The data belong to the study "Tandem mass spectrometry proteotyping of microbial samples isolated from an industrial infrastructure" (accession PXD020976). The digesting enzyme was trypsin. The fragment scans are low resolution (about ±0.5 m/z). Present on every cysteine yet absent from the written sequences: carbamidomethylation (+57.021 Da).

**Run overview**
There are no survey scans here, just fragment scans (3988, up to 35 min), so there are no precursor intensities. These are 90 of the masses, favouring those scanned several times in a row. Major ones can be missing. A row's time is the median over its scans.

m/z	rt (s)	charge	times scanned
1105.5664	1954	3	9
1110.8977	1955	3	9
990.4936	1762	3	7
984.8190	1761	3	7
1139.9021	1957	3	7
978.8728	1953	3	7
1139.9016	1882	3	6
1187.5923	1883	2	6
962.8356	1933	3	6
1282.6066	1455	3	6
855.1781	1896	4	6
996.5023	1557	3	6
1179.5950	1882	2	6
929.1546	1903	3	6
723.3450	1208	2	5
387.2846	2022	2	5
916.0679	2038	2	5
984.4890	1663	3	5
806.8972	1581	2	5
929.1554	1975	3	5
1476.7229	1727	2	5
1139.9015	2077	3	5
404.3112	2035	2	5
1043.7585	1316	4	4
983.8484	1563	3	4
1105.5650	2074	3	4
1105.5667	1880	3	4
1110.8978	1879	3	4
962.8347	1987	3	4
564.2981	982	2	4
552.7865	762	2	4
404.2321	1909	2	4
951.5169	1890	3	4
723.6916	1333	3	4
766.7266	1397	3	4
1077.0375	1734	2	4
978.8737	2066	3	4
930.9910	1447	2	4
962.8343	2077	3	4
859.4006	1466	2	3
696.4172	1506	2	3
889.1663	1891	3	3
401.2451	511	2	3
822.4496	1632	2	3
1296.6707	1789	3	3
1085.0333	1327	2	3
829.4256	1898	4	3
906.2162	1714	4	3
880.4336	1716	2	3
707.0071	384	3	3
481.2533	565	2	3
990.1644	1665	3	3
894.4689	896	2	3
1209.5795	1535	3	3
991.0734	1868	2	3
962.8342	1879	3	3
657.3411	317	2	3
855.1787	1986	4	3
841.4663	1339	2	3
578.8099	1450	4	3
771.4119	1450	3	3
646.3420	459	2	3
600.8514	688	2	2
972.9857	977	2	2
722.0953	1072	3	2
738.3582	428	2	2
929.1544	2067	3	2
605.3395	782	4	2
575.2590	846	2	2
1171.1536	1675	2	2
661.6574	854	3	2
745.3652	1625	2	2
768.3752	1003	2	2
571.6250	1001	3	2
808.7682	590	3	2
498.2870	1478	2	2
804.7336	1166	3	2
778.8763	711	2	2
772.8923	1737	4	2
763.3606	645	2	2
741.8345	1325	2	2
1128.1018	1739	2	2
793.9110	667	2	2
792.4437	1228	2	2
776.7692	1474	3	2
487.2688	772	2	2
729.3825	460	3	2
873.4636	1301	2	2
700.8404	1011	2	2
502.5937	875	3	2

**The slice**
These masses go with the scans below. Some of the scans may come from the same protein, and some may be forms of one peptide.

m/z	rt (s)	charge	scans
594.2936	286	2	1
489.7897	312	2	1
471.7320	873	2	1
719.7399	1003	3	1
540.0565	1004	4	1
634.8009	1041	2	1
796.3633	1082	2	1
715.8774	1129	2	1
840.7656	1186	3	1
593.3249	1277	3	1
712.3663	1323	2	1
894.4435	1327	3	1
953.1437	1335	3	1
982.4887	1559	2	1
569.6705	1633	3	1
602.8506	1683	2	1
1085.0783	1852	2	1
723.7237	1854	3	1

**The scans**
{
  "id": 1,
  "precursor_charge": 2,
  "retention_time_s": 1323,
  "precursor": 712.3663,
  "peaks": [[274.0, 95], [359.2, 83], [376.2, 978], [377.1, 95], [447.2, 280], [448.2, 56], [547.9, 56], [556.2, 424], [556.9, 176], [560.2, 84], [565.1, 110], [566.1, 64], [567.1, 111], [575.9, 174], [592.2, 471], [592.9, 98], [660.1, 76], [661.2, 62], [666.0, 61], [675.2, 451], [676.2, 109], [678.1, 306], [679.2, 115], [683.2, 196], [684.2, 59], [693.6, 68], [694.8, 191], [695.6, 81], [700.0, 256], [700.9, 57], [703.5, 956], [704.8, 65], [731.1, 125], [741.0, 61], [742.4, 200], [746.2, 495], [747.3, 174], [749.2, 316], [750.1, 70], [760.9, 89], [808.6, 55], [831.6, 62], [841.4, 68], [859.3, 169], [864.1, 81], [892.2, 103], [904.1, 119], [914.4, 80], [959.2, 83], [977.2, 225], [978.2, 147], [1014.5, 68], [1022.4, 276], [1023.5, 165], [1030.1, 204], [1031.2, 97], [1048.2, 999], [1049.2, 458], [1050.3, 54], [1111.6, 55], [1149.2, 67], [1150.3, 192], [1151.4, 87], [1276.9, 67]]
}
Proposed peptide: SWQYIADLATQK
Conf.: secure, 99%
Alternative assignments: none in contention
Fragment assignments: 376.2 y3 +TQK; 447.2 y4 +A; 560.2 y5 +L; 675.2 y6 +D; 746.2 y7 +A; 859.3 y8 +I; 1022.4 y9 +Y; 1150.3 y10 +Q; 575.9 y10++; 274.0 b2 +SW; 565.1 b4 +QY; 678.1 b5 +I; 749.2 b6 +A; 864.1 b7 +D; 977.2 b8 +L; 1048.2 b9 +A; 1149.2 b10 +T; 841.4 y8-H2O; 547.9 b4-NH3; 660.1 b5-H2O; 731.1 b6-H2O; 959.2 b8-H2O; 703.5 parent-H2O++; 377.1 y3 isotope; 448.2 y4 isotope; 676.2 y6 isotope; 679.2 b5 isotope; 747.3 y7 isotope; 750.1 b6 isotope; 978.2 b8 isotope; 1023.5 y9 isotope; 1049.2 b9 isotope; 1151.4 y10 isotope

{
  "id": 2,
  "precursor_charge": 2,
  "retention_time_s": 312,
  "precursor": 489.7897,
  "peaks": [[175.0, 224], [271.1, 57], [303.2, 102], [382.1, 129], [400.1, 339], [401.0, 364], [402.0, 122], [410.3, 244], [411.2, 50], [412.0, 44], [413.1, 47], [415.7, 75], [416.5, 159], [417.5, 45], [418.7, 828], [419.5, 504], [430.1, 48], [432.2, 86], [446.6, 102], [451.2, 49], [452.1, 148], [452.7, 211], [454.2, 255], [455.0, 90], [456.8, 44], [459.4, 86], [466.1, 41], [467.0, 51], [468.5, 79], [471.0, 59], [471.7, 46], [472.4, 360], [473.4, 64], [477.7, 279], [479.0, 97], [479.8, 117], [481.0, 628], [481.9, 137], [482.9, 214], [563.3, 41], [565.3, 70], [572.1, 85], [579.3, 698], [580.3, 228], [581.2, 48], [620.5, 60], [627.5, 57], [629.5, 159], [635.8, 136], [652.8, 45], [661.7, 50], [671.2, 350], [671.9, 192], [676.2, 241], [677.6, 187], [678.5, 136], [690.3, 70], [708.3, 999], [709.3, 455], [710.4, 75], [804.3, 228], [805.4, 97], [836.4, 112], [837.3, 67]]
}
Proposed peptide: AAKEYLKR
Conf.: secure, 99%
Alternative assignments: none in contention
Fragment assignments: 175.0 y1 +R; 303.2 y2 +K; 579.3 y4 +YL; 708.3 y5 +E; 836.4 y6 +K; 418.7 y6++; 454.2 y7++ +A; 271.1 b3 +AAK; 400.1 b4 +E; 563.3 b5 +Y; 676.2 b6 +L; 804.3 b7 +K; 690.3 y5-H2O; 382.1 b4-H2O; 481.0 parent-H2O++; 580.3 y4 isotope; 709.3 y5 isotope; 805.4 b7 isotope; 837.3 y6 isotope

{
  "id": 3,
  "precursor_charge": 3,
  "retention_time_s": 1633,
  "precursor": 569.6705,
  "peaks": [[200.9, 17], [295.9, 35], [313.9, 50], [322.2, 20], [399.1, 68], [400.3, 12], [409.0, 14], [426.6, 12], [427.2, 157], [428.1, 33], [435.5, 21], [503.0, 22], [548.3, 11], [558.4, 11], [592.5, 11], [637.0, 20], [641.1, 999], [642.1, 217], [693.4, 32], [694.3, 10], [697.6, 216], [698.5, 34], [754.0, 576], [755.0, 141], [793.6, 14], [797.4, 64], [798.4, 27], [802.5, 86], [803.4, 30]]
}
Proposed peptide: LSLLPEIAAQFHVLR
Conf.: secure, 99%
Alternative assignments: none in contention
Fragment assignments: 435.5 y7++; 641.1 y11++; 697.6 y12++ +L; 754.0 y13++ +L; 503.0 y13+++; 797.4 y14++ +S; 313.9 b3 +LSL; 427.2 b4 +L; 295.9 b3-H2O; 399.1 a4; 428.1 b4 isotope

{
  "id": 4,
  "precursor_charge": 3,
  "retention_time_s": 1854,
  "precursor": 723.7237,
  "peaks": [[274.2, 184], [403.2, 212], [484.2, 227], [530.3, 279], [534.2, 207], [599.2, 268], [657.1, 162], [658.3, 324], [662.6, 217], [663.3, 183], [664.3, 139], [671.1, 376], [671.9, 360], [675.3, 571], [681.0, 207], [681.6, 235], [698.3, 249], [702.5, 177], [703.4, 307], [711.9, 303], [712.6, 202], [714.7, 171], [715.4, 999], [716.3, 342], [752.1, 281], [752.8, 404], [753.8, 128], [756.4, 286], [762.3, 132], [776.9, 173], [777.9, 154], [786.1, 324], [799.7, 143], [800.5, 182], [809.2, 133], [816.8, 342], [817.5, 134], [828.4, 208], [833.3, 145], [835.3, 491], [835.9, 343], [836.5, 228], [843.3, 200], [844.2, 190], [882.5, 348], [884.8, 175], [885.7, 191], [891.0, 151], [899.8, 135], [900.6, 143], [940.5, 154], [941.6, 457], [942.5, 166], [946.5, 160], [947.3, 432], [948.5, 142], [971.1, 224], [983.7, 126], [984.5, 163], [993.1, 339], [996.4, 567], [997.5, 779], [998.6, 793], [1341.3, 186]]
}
Proposed peptide: IAWIDPLSGLM[+15.9949]GALGQNQLR
Conf.: probable, 90%
Alternative assignments: none in contention
Fragment assignments: 530.3 y4; 658.3 y5 +Q; 715.4 y6 +G; 828.4 y7 +L; 681.0 y13++; 786.1 y15++ +PL; 843.3 y16++ +D; 993.1 y18++ +WI; 484.2 b4; 599.2 b5 +D; 809.2 b7 +PL; 534.2 b10++ +SGL; 671.1 b13++ +M[+15.9949]GA; 756.4 b15++ +LG; 941.6 b18++ +QNQ; 698.3 y6-NH3; 899.8 y17++ or y8; 716.3 y6 isotope

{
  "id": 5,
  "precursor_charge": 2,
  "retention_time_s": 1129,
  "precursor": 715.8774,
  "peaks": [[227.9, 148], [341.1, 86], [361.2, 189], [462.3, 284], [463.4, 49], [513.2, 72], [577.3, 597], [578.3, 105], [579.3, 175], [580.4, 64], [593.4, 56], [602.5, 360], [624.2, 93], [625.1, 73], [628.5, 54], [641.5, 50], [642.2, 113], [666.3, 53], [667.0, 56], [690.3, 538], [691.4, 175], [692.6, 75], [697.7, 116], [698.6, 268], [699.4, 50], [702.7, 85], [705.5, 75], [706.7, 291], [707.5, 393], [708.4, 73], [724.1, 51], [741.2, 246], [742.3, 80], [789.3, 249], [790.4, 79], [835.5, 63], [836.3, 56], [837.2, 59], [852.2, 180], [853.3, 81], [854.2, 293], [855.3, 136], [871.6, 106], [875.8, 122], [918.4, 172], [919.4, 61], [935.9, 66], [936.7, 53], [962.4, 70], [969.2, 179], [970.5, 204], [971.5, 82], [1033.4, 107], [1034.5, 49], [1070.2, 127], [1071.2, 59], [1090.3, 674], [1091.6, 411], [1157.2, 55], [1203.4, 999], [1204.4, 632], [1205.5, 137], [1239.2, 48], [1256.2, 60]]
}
Proposed peptide: VQIGDEVLDTSVR
Conf.: secure, 99%
Alternative assignments: none in contention
Fragment assignments: 361.2 y3 +SVR; 462.3 y4 +T; 577.3 y5 +D; 690.3 y6 +L; 789.3 y7 +V; 918.4 y8 +E; 1033.4 y9 +D; 1090.3 y10 +G; 1203.4 y11 +I; 602.5 y11++; 666.3 y12++ +Q; 227.9 b2 +VQ; 341.1 b3 +I; 513.2 b5 +GD; 642.2 b6 +E; 741.2 b7 +V; 854.2 b8 +L; 969.2 b9 +D; 1070.2 b10 +T; 1157.2 b11 +S; 624.2 b6-H2O; 724.1 b7-NH3; 837.2 b8-NH3; 706.7 parent-H2O++; 463.4 y4 isotope; 578.3 y5 isotope; 691.4 y6 isotope; 742.3 b7 isotope; 790.4 y7 isotope; 855.3 b8 isotope; 919.4 y8 isotope; 1034.5 y9 isotope; 1071.2 b10 isotope; 1204.4 y11 isotope

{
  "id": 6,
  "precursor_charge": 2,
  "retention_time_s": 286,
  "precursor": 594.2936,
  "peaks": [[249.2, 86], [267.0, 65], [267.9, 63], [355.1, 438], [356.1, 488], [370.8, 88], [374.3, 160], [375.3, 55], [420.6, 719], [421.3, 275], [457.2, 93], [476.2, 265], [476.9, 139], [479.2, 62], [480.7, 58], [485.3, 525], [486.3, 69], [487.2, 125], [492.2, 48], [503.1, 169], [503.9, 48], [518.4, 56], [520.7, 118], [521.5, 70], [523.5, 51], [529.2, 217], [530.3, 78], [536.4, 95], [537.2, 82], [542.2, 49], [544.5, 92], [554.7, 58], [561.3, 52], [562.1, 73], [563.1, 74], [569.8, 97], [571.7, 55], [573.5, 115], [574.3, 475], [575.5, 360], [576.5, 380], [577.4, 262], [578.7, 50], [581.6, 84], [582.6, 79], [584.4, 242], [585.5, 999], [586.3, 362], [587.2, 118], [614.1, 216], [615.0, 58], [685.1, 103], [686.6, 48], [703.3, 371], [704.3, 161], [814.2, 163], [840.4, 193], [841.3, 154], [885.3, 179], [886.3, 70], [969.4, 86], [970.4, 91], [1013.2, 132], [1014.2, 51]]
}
Proposed peptide: FAEHEAEAKR
Conf.: secure, 99%
Alternative assignments: none in contention
Fragment assignments: 374.3 y3 +AKR; 503.1 y4 +E; 574.3 y5 +A; 703.3 y6 +E; 840.4 y7 +H; 420.6 y7++; 969.4 y8 +E; 520.7 y9++ +A; 614.1 b5; 685.1 b6 +A; 814.2 b7 +E; 885.3 b8 +A; 1013.2 b9 +K; 356.1 y3-H2O; 457.2 a4; 485.3 y8++ or b4; 585.5 parent-H2O++; 375.3 y3 isotope; 615.0 b5 isotope; 704.3 y6 isotope; 886.3 b8 isotope; 1014.2 b9 isotope

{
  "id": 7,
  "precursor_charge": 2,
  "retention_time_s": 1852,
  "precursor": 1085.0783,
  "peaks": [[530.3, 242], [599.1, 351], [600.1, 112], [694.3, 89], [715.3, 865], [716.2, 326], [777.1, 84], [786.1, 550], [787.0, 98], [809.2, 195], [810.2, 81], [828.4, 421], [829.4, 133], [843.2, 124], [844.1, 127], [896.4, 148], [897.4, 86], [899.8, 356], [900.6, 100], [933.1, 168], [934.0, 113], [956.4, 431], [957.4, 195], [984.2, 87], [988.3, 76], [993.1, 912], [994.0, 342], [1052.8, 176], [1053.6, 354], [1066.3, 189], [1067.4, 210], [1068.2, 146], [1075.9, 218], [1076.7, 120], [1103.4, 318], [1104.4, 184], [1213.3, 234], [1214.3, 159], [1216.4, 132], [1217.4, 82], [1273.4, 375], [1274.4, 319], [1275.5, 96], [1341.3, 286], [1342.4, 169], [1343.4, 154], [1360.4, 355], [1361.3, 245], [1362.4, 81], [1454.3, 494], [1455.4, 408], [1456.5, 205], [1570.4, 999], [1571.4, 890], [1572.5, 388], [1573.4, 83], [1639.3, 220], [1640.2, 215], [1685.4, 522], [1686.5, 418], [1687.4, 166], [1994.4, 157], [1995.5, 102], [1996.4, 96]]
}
Same neutral mass as scan 4, in a different charge state and at about the same time. Recurring here: scan 4's b5, b7, y4, y6, y7, y15++, y16++ and y18++.
Proposed peptide: IAWIDPLSGLM[+15.9949]GALGQNQLR
Conf.: secure, 99%
Alternative assignments: none in contention
Fragment assignments: 530.3 y4; 715.3 y6 +GQ; 828.4 y7 +L; 956.4 y9 +GA; 1103.4 y10 +M[+15.9949]; 1216.4 y11 +L; 1273.4 y12 +G; 1360.4 y13 +S; 1570.4 y15 +PL; 786.1 y15++; 1685.4 y16 +D; 843.2 y16++; 899.8 y17++ +I; 993.1 y18++ +W; 599.1 b5; 809.2 b7 +PL; 896.4 b8 +S; 1066.3 b10 +GL; 1213.3 b11 +M[+15.9949]; 1341.3 b13 +GA; 1454.3 b14 +L; 1075.9 parent-H2O++; 600.1 b5 isotope; 716.2 y6 isotope; 810.2 b7 isotope; 829.4 y7 isotope; 897.4 b8 isotope; 957.4 y9 isotope; 1104.4 y10 isotope; 1214.3 b11 isotope; 1217.4 y11 isotope; 1274.4 y12 isotope; 1342.4 b13 isotope; 1361.3 y13 isotope; 1455.4 b14 isotope; 1571.4 y15 isotope; 1686.5 y16 isotope

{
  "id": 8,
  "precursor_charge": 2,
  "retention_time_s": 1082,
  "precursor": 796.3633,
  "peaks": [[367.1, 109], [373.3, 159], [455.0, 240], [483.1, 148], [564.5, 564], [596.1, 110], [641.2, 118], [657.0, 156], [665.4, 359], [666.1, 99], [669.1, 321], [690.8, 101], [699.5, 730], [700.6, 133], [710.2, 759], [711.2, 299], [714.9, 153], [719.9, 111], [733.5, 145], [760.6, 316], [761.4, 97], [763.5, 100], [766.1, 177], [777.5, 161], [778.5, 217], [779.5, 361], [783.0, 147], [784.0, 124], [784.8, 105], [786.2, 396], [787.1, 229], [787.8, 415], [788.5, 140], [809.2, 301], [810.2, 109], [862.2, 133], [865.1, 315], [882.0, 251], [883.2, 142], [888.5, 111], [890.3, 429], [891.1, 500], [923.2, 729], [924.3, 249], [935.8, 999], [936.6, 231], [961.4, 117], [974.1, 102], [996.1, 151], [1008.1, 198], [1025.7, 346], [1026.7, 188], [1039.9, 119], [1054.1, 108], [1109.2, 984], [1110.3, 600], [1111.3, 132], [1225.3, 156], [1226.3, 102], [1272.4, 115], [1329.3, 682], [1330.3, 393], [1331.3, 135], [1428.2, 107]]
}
Proposed peptide: YVGYWNVNNDGYK
Conf.: secure, 99%
Alternative assignments: none in contention
Fragment assignments: 367.1 y3 +GYK; 596.1 y5 +ND; 710.2 y6 +N; 809.2 y7 +V; 923.2 y8 +N; 1109.2 y9 +W; 1272.4 y10 +Y; 1329.3 y11 +G; 665.4 y11++; 714.9 y12++ +V; 483.1 b4; 669.1 b5 +W; 783.0 b6 +N; 1225.3 b10; 766.1 b6-NH3; 455.0 a4; 641.2 a5; 1428.2 y12 or b12-NH3; 711.2 y6 isotope; 810.2 y7 isotope; 924.3 y8 isotope; 1226.3 b10 isotope; 1330.3 y11 isotope

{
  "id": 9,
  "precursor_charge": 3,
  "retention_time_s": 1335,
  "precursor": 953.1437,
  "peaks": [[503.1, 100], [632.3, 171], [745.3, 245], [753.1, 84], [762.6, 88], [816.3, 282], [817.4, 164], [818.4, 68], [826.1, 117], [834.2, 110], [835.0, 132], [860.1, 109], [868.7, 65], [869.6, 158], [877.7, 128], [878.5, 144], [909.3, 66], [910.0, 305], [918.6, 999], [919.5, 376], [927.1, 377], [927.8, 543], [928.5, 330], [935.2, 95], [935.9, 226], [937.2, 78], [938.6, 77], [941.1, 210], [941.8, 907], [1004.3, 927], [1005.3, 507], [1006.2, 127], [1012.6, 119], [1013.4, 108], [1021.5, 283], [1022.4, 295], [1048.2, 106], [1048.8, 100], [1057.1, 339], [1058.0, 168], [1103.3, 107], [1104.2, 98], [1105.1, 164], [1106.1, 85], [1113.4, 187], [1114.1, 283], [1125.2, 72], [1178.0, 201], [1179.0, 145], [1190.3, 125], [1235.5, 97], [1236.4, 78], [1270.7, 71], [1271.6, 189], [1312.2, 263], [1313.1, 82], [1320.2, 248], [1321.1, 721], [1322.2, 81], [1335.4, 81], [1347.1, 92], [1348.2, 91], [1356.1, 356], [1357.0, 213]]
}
Proposed peptide: QVADQGIHYIVQGNGSSVGMALEDAVAK
Conf.: secure, 99%
Alternative assignments: none in contention
Fragment assignments: 503.1 y5; 632.3 y6 +E; 745.3 y7 +L; 816.3 y8 +A; 1004.3 y10 +GM; 1103.3 y11 +V; 1125.2 b10; 762.6 b14++; 834.2 b16++ +GS; 927.8 b18++ +SV; 1021.5 b20++ +GM; 1057.1 b21++ +A; 1113.4 b22++ +L; 1178.0 b23++ +E; 1235.5 b24++ +D; 1321.1 b26++ +AV; 1356.1 b27++ +A; 868.7 b17-H2O++; 918.6 b18-H2O++; 753.1 y16++ or b14-H2O++; 877.7 b17++ or y26+++; 1012.6 b20-H2O++ or b9; 1005.3 y10 isotope

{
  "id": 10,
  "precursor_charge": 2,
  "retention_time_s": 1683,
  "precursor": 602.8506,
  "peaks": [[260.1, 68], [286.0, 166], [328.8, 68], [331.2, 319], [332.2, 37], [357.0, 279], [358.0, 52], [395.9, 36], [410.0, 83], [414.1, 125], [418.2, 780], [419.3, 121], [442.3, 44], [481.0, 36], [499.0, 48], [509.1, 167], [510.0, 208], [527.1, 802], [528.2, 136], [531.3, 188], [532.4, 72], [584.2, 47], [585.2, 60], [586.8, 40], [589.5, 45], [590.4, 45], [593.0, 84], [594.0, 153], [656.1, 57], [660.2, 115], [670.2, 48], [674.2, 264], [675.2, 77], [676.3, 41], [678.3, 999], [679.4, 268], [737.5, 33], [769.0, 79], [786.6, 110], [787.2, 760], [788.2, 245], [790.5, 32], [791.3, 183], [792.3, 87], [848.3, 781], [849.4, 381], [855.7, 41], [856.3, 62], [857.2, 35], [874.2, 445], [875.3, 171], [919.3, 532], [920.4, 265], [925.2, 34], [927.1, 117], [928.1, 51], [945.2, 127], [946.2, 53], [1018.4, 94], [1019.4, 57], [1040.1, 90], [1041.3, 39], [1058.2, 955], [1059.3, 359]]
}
Proposed peptide: ADVAGIFLSALK
Conf.: secure, 99%
Alternative assignments: none in contention
Fragment assignments: 260.1 y2 +LK; 331.2 y3 +A; 418.2 y4 +S; 531.3 y5 +L; 678.3 y6 +F; 791.3 y7 +I; 848.3 y8 +G; 919.3 y9 +A; 1018.4 y10 +V; 286.0 b3 +ADV; 357.0 b4 +A; 414.1 b5 +G; 527.1 b6 +I; 674.2 b7 +F; 787.2 b8 +L; 874.2 b9 +S; 660.2 y6-H2O; 509.1 b6-H2O; 656.1 b7-H2O; 856.3 b9-H2O; 594.0 parent-H2O++; 358.0 b4 isotope; 419.3 y4 isotope; 528.2 b6 isotope; 532.4 y5 isotope; 675.2 b7 isotope; 679.4 y6 isotope; 788.2 b8 isotope; 792.3 y7 isotope; 849.4 y8 isotope; 857.2 b9-H2O isotope; 875.3 b9 isotope; 920.4 y9 isotope; 1019.4 y10 isotope

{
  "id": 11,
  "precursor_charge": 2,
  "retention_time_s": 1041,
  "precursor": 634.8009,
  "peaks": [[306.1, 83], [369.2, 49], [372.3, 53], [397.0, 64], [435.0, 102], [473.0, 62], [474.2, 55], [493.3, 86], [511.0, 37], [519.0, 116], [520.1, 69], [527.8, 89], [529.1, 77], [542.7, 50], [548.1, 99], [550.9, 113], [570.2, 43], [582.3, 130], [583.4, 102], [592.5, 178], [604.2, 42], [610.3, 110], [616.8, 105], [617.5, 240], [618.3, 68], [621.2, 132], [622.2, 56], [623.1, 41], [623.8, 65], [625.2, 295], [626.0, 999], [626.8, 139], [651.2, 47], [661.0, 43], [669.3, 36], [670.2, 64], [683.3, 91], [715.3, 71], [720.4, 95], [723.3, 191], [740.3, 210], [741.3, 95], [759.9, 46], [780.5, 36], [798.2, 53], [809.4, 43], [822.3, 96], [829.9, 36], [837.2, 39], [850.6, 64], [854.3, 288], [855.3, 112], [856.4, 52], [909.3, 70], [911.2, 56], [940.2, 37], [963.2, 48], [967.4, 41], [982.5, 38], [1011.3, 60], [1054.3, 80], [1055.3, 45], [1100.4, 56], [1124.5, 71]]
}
Proposed peptide: VDSLNGTFEMR
Conf.: secure, 99%
Alternative assignments: none in contention
Fragment assignments: 306.1 y2 +MR; 435.0 y3 +E; 582.3 y4 +F; 683.3 y5 +T; 740.3 y6 +G; 854.3 y7 +N; 967.4 y8 +L; 1054.3 y9 +S; 527.8 y9++; 723.3 y6-NH3; 837.2 y7-NH3; 669.3 b7-H2O; 670.2 b7-NH3; 626.0 parent-H2O++; 741.3 y6 isotope; 855.3 y7 isotope; 1055.3 y9 isotope

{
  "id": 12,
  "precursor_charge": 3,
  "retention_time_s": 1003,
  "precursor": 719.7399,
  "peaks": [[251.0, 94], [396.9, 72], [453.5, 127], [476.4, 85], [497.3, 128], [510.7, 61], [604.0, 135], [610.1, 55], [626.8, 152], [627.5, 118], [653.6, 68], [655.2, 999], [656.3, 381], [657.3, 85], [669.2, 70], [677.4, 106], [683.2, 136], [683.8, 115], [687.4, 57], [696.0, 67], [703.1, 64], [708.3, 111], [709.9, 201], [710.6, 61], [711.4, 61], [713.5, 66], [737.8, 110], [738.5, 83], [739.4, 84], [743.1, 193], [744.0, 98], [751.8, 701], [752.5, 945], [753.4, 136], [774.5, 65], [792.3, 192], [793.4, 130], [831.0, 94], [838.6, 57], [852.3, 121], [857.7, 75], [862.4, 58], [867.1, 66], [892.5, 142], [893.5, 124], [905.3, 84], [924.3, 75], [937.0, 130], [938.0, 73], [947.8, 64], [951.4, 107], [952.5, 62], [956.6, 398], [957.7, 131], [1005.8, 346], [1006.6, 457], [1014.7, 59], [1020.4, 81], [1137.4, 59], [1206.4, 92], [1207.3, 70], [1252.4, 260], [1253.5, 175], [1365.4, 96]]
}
Proposed peptide: KRPDIEIVGEDLHPLAQVK
Conf.: secure, 99%
Alternative assignments: none in contention
Fragment assignments: 655.2 y6; 792.3 y7 +H; 905.3 y8 +L; 1020.4 y9 +D; 510.7 y9++; 1206.4 y11 +GE; 604.0 y11++; 709.9 y13++ +IV; 831.0 y15++ +IE; 937.0 y17++ +PD; 497.3 b4; 610.1 b5 +I; 739.4 b6 +E; 852.3 b7 +I; 951.4 b8 +V; 476.4 b8++; 1137.4 b10 +GE; 1252.4 b11 +D; 626.8 b11++; 683.2 b12++ +L; 751.8 b13++ +H; 892.5 b16++ +PLA; 956.6 b17++ +Q; 1005.8 b18++ +V; 656.3 y6 isotope; 952.5 b8 isotope; 1207.3 y11 isotope; 1253.5 b11 isotope

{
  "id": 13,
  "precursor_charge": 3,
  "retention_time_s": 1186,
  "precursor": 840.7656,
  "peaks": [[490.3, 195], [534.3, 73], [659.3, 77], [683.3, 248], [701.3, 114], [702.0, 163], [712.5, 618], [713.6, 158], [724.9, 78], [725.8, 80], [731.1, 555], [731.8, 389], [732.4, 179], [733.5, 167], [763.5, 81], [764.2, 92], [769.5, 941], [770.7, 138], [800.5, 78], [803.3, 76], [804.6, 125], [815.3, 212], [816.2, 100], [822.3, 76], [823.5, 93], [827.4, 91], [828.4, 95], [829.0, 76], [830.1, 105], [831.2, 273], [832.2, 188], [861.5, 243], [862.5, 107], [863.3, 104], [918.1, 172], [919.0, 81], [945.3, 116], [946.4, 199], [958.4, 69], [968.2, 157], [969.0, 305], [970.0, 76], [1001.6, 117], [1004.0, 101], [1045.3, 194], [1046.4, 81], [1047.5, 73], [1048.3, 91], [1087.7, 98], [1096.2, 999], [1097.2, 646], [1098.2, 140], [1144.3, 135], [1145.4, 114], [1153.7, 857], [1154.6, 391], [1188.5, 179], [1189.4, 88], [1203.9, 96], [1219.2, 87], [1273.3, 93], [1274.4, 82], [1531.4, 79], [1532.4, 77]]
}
Proposed peptide: LTDPSATLNALPNSHCTPELQLK
Conf.: secure, 99%
Alternative assignments: none in contention
Fragment assignments: 828.4 y7; 712.5 y12++; 804.6 y14++ +AL; 861.5 y15++ +N; 918.1 y16++ +L; 1004.0 y18++ +AT; 1096.2 y20++ +PS; 731.1 y20+++; 1153.7 y21++ +D; 803.3 y22+++ +T; 946.4 b18++; 1001.6 b19-H2O++

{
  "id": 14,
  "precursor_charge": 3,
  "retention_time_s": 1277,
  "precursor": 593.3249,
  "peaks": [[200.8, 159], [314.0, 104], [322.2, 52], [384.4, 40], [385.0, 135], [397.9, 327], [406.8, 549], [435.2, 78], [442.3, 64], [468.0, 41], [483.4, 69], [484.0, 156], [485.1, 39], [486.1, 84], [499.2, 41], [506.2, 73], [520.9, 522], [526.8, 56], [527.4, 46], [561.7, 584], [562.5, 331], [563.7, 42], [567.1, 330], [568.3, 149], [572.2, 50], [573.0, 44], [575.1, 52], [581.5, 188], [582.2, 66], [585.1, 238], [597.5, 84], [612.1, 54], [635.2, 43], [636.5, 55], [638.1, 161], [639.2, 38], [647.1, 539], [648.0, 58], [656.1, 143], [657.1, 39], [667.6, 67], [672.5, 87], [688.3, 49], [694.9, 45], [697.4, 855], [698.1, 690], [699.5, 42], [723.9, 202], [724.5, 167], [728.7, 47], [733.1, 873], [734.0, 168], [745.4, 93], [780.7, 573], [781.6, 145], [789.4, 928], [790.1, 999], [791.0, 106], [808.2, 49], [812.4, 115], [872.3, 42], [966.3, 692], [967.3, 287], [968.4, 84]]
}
Proposed peptide: AELATVARPYAEALFR
Conf.: secure, 99%
Alternative assignments: none in contention
Fragment assignments: 322.2 y2 +FR; 435.2 y3 +L; 506.2 y4 +A; 635.2 y5 +E; 966.3 y8 +PYA; 484.0 y8++; 561.7 y9++ +R; 597.5 y10++ +A; 647.1 y11++ +V; 697.4 y12++ +T; 733.1 y13++ +A; 789.4 y14++ +L; 200.8 b2 +AE; 314.0 b3 +L; 385.0 b4 +A; 486.1 b5 +T; 585.1 b6 +V; 656.1 b7 +A; 812.4 b8 +R; 406.8 b8++; 572.2 b11++ +PYA; 672.5 b13++ +EA; 728.7 b14++ +L; 723.9 y13-H2O++; 468.0 b5-H2O; 567.1 b6-H2O; 568.3 b6-H2O isotope; 657.1 b7 isotope; 967.3 y8 isotope

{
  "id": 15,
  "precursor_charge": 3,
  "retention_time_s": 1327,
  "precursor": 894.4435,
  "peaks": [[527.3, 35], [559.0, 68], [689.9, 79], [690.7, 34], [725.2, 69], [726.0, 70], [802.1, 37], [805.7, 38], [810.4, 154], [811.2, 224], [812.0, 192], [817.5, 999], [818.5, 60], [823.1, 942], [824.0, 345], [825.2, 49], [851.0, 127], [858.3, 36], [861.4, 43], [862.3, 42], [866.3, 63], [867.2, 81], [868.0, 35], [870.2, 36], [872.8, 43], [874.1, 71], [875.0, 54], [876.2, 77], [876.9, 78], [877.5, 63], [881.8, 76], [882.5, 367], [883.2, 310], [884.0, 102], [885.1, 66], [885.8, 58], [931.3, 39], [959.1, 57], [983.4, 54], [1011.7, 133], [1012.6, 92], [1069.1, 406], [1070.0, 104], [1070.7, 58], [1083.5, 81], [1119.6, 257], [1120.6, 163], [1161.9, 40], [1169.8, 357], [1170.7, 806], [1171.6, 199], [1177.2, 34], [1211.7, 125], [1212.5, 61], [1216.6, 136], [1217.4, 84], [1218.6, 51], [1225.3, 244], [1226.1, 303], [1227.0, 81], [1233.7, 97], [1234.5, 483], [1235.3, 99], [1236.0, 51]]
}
Proposed peptide: TLQTTDCELGLAFDGDGDRLGVVTK
Conf.: secure, 99%
Alternative assignments: none in contention
Fragment assignments: 689.9 y13++; 810.4 y16++ +GLA; 867.2 y17++ +L; 1011.7 y19++ +CE; 1069.1 y20++ +D; 1169.8 y22++ +TT; 1234.5 y23++ +Q; 823.1 y23+++; 1225.3 y23-H2O++; 527.3 b5-H2O; 1119.6 b10 or y21++

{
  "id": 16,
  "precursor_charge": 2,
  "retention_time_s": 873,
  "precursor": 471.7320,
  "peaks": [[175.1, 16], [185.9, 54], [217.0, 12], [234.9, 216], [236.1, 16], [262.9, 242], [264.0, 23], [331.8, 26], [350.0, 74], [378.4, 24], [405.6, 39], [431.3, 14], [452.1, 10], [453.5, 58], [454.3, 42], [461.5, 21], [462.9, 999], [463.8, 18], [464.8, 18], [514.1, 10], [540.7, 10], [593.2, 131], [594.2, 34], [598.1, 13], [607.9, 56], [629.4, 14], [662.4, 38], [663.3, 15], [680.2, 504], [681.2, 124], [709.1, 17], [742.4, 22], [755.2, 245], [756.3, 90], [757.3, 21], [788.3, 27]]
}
Proposed peptide: DFSPYVSK
Conf.: probable, 85%
Alternative assignments: something else [outside chance, 15%]
Fragment assignments: 593.2 y5; 680.2 y6 +S; 262.9 b2 +DF; 350.0 b3 +S; 662.4 y6-H2O; 234.9 a2; 462.9 parent-H2O++; 594.2 y5 isotope; 663.3 y6-H2O isotope; 681.2 y6 isotope

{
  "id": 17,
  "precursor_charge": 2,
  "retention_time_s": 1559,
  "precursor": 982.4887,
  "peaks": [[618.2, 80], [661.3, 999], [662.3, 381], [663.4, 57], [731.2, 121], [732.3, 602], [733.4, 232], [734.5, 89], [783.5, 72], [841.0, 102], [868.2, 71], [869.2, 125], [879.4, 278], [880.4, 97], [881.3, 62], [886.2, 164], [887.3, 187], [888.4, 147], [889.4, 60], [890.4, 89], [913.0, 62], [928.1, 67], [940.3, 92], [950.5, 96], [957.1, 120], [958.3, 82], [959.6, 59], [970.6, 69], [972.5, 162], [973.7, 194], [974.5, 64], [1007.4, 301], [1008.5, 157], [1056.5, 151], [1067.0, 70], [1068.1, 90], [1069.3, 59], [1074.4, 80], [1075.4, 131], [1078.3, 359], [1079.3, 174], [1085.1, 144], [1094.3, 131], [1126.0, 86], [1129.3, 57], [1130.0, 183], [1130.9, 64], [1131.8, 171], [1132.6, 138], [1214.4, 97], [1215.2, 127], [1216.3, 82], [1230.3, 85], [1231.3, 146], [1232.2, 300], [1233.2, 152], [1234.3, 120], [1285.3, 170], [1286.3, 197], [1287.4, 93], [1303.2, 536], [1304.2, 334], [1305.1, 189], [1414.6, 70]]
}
Proposed peptide: IAVDCGNGVAGAFAPELFR
Conf.: secure, 99%
Alternative assignments: none in contention
Fragment assignments: 661.3 y5; 732.3 y6 +A; 879.4 y7 +F; 950.5 y8 +A; 1007.4 y9 +G; 1078.3 y10 +A; 783.5 y15++; 841.0 y16++ +D; 890.4 y17++ +V; 886.2 b9; 957.1 b10 +A; 1232.2 b13 +GAF; 868.2 b9-H2O; 869.2 b9-NH3; 940.3 b10-NH3; 1214.4 b13-H2O; 1285.3 b14-H2O; 973.7 parent-H2O++; 662.3 y5 isotope; 733.4 y6 isotope; 880.4 y7 isotope; 958.3 b10 isotope; 1008.5 y9 isotope; 1079.3 y10 isotope; 1233.2 b13 isotope

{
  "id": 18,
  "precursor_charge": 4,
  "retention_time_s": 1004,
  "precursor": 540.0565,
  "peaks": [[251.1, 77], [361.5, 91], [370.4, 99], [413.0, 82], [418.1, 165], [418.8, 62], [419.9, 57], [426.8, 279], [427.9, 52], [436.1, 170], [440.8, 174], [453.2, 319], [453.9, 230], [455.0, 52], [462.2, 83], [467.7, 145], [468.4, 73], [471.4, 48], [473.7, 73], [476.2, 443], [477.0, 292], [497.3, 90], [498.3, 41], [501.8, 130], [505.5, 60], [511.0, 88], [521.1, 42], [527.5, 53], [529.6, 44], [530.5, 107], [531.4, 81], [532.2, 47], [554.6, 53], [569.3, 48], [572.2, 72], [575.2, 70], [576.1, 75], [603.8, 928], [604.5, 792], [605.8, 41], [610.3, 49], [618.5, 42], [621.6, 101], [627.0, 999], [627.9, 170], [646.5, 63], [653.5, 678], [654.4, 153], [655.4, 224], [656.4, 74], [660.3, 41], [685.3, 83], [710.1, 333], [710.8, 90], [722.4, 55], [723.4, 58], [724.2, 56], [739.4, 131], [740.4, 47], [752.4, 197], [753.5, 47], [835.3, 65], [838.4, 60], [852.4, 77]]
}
Same neutral mass as scan 12, in a different charge state and at about the same time. Recurring here: scan 12's b6, b7, b8++, b11++, y6, y9++, y11++ and y13++.
Proposed peptide: KRPDIEIVGEDLHPLAQVK
Conf.: secure, 99%
Alternative assignments: none in contention
Fragment assignments: 655.4 y6; 453.2 y8++ +LH; 511.0 y9++ +D; 603.8 y11++ +GE; 653.5 y12++ +V; 436.1 y12+++; 710.1 y13++ +I; 497.3 b4; 610.3 b5 +I; 739.4 b6 +E; 370.4 b6++; 852.4 b7 +I; 426.8 b7++; 476.2 b8++ +V; 569.3 b10++ +GE; 627.0 b11++ +D; 752.4 b13++ +LH; 722.4 b6-NH3; 501.8 b13+++ or y9-H2O++; 498.3 b4 isotope; 656.4 y6 isotope; 740.4 b6 isotope

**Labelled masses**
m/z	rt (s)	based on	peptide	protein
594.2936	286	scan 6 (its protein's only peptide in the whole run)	FAEHEAEAKR	glyQ (rests on one peptide)
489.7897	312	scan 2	AAKEYLKR	ABC transporter substrate-binding protein (A0A7X2HR80)
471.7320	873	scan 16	DFSPYVSK	ABC transporter substrate-binding protein (A0A7X2HR80)
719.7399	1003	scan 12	KRPDIEIVGEDLHPLAQVK	ABC transporter substrate-binding protein (A0A7X2HR80)
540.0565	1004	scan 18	KRPDIEIVGEDLHPLAQVK	ABC transporter substrate-binding protein (A0A7X2HR80)
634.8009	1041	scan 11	VDSLNGTFEMR	ABC transporter substrate-binding protein (A0A7X2HR80)
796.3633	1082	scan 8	YVGYWNVNNDGYK	ABC transporter substrate-binding protein (A0A7X2HR80)
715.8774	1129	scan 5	VQIGDEVLDTSVR	atpH
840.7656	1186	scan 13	LTDPSATLNALPNSHCTPELQLK	algC
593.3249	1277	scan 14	AELATVARPYAEALFR	atpH
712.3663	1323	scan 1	SWQYIADLATQK	ABC transporter substrate-binding protein (A0A7X2HR80)
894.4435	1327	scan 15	TLQTTDCELGLAFDGDGDRLGVVTK	algC
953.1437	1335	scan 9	QVADQGIHYIVQGNGSSVGMALEDAVAK	ABC transporter substrate-binding protein (A0A7X2HR80)
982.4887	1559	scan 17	IAVDCGNGVAGAFAPELFR	algC
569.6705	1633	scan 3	LSLLPEIAAQFHVLR	atpH
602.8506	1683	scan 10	ADVAGIFLSALK	atpH
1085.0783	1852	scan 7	IAWIDPLSGLM[+15.9949]GALGQNQLR	ABC transporter substrate-binding protein (A0A7X2HR80)
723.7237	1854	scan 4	IAWIDPLSGLM[+15.9949]GALGQNQLR	ABC transporter substrate-binding protein (A0A7X2HR80)

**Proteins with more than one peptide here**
- Scans 1, 2, 4, 7, 8, 9, 11, 12, 16 and 18: 8 peptides of ABC transporter substrate-binding protein (GJQ57_21355, A0A7X2HR80, Ralstonia pickettii). These scans cover residues 34-65, 94-121, 195-229, 287-299 and 351-361 of its 418 residues.
- Scans 3, 5, 10 and 14: 4 peptides of ATP synthase subunit delta (atpH, A0A2N4TUH3, Ralstonia pickettii). These scans cover residues 2-17, 55-66, 86-100 and 153-165 of its 178 residues.
- Scans 13, 15 and 17: 3 peptides of Phosphomannomutase/phosphoglucomutase (algC, A0ABN9HY97, Ralstonia pickettii). These scans cover residues 194-212, 248-272 and 375-397 of its 482 residues.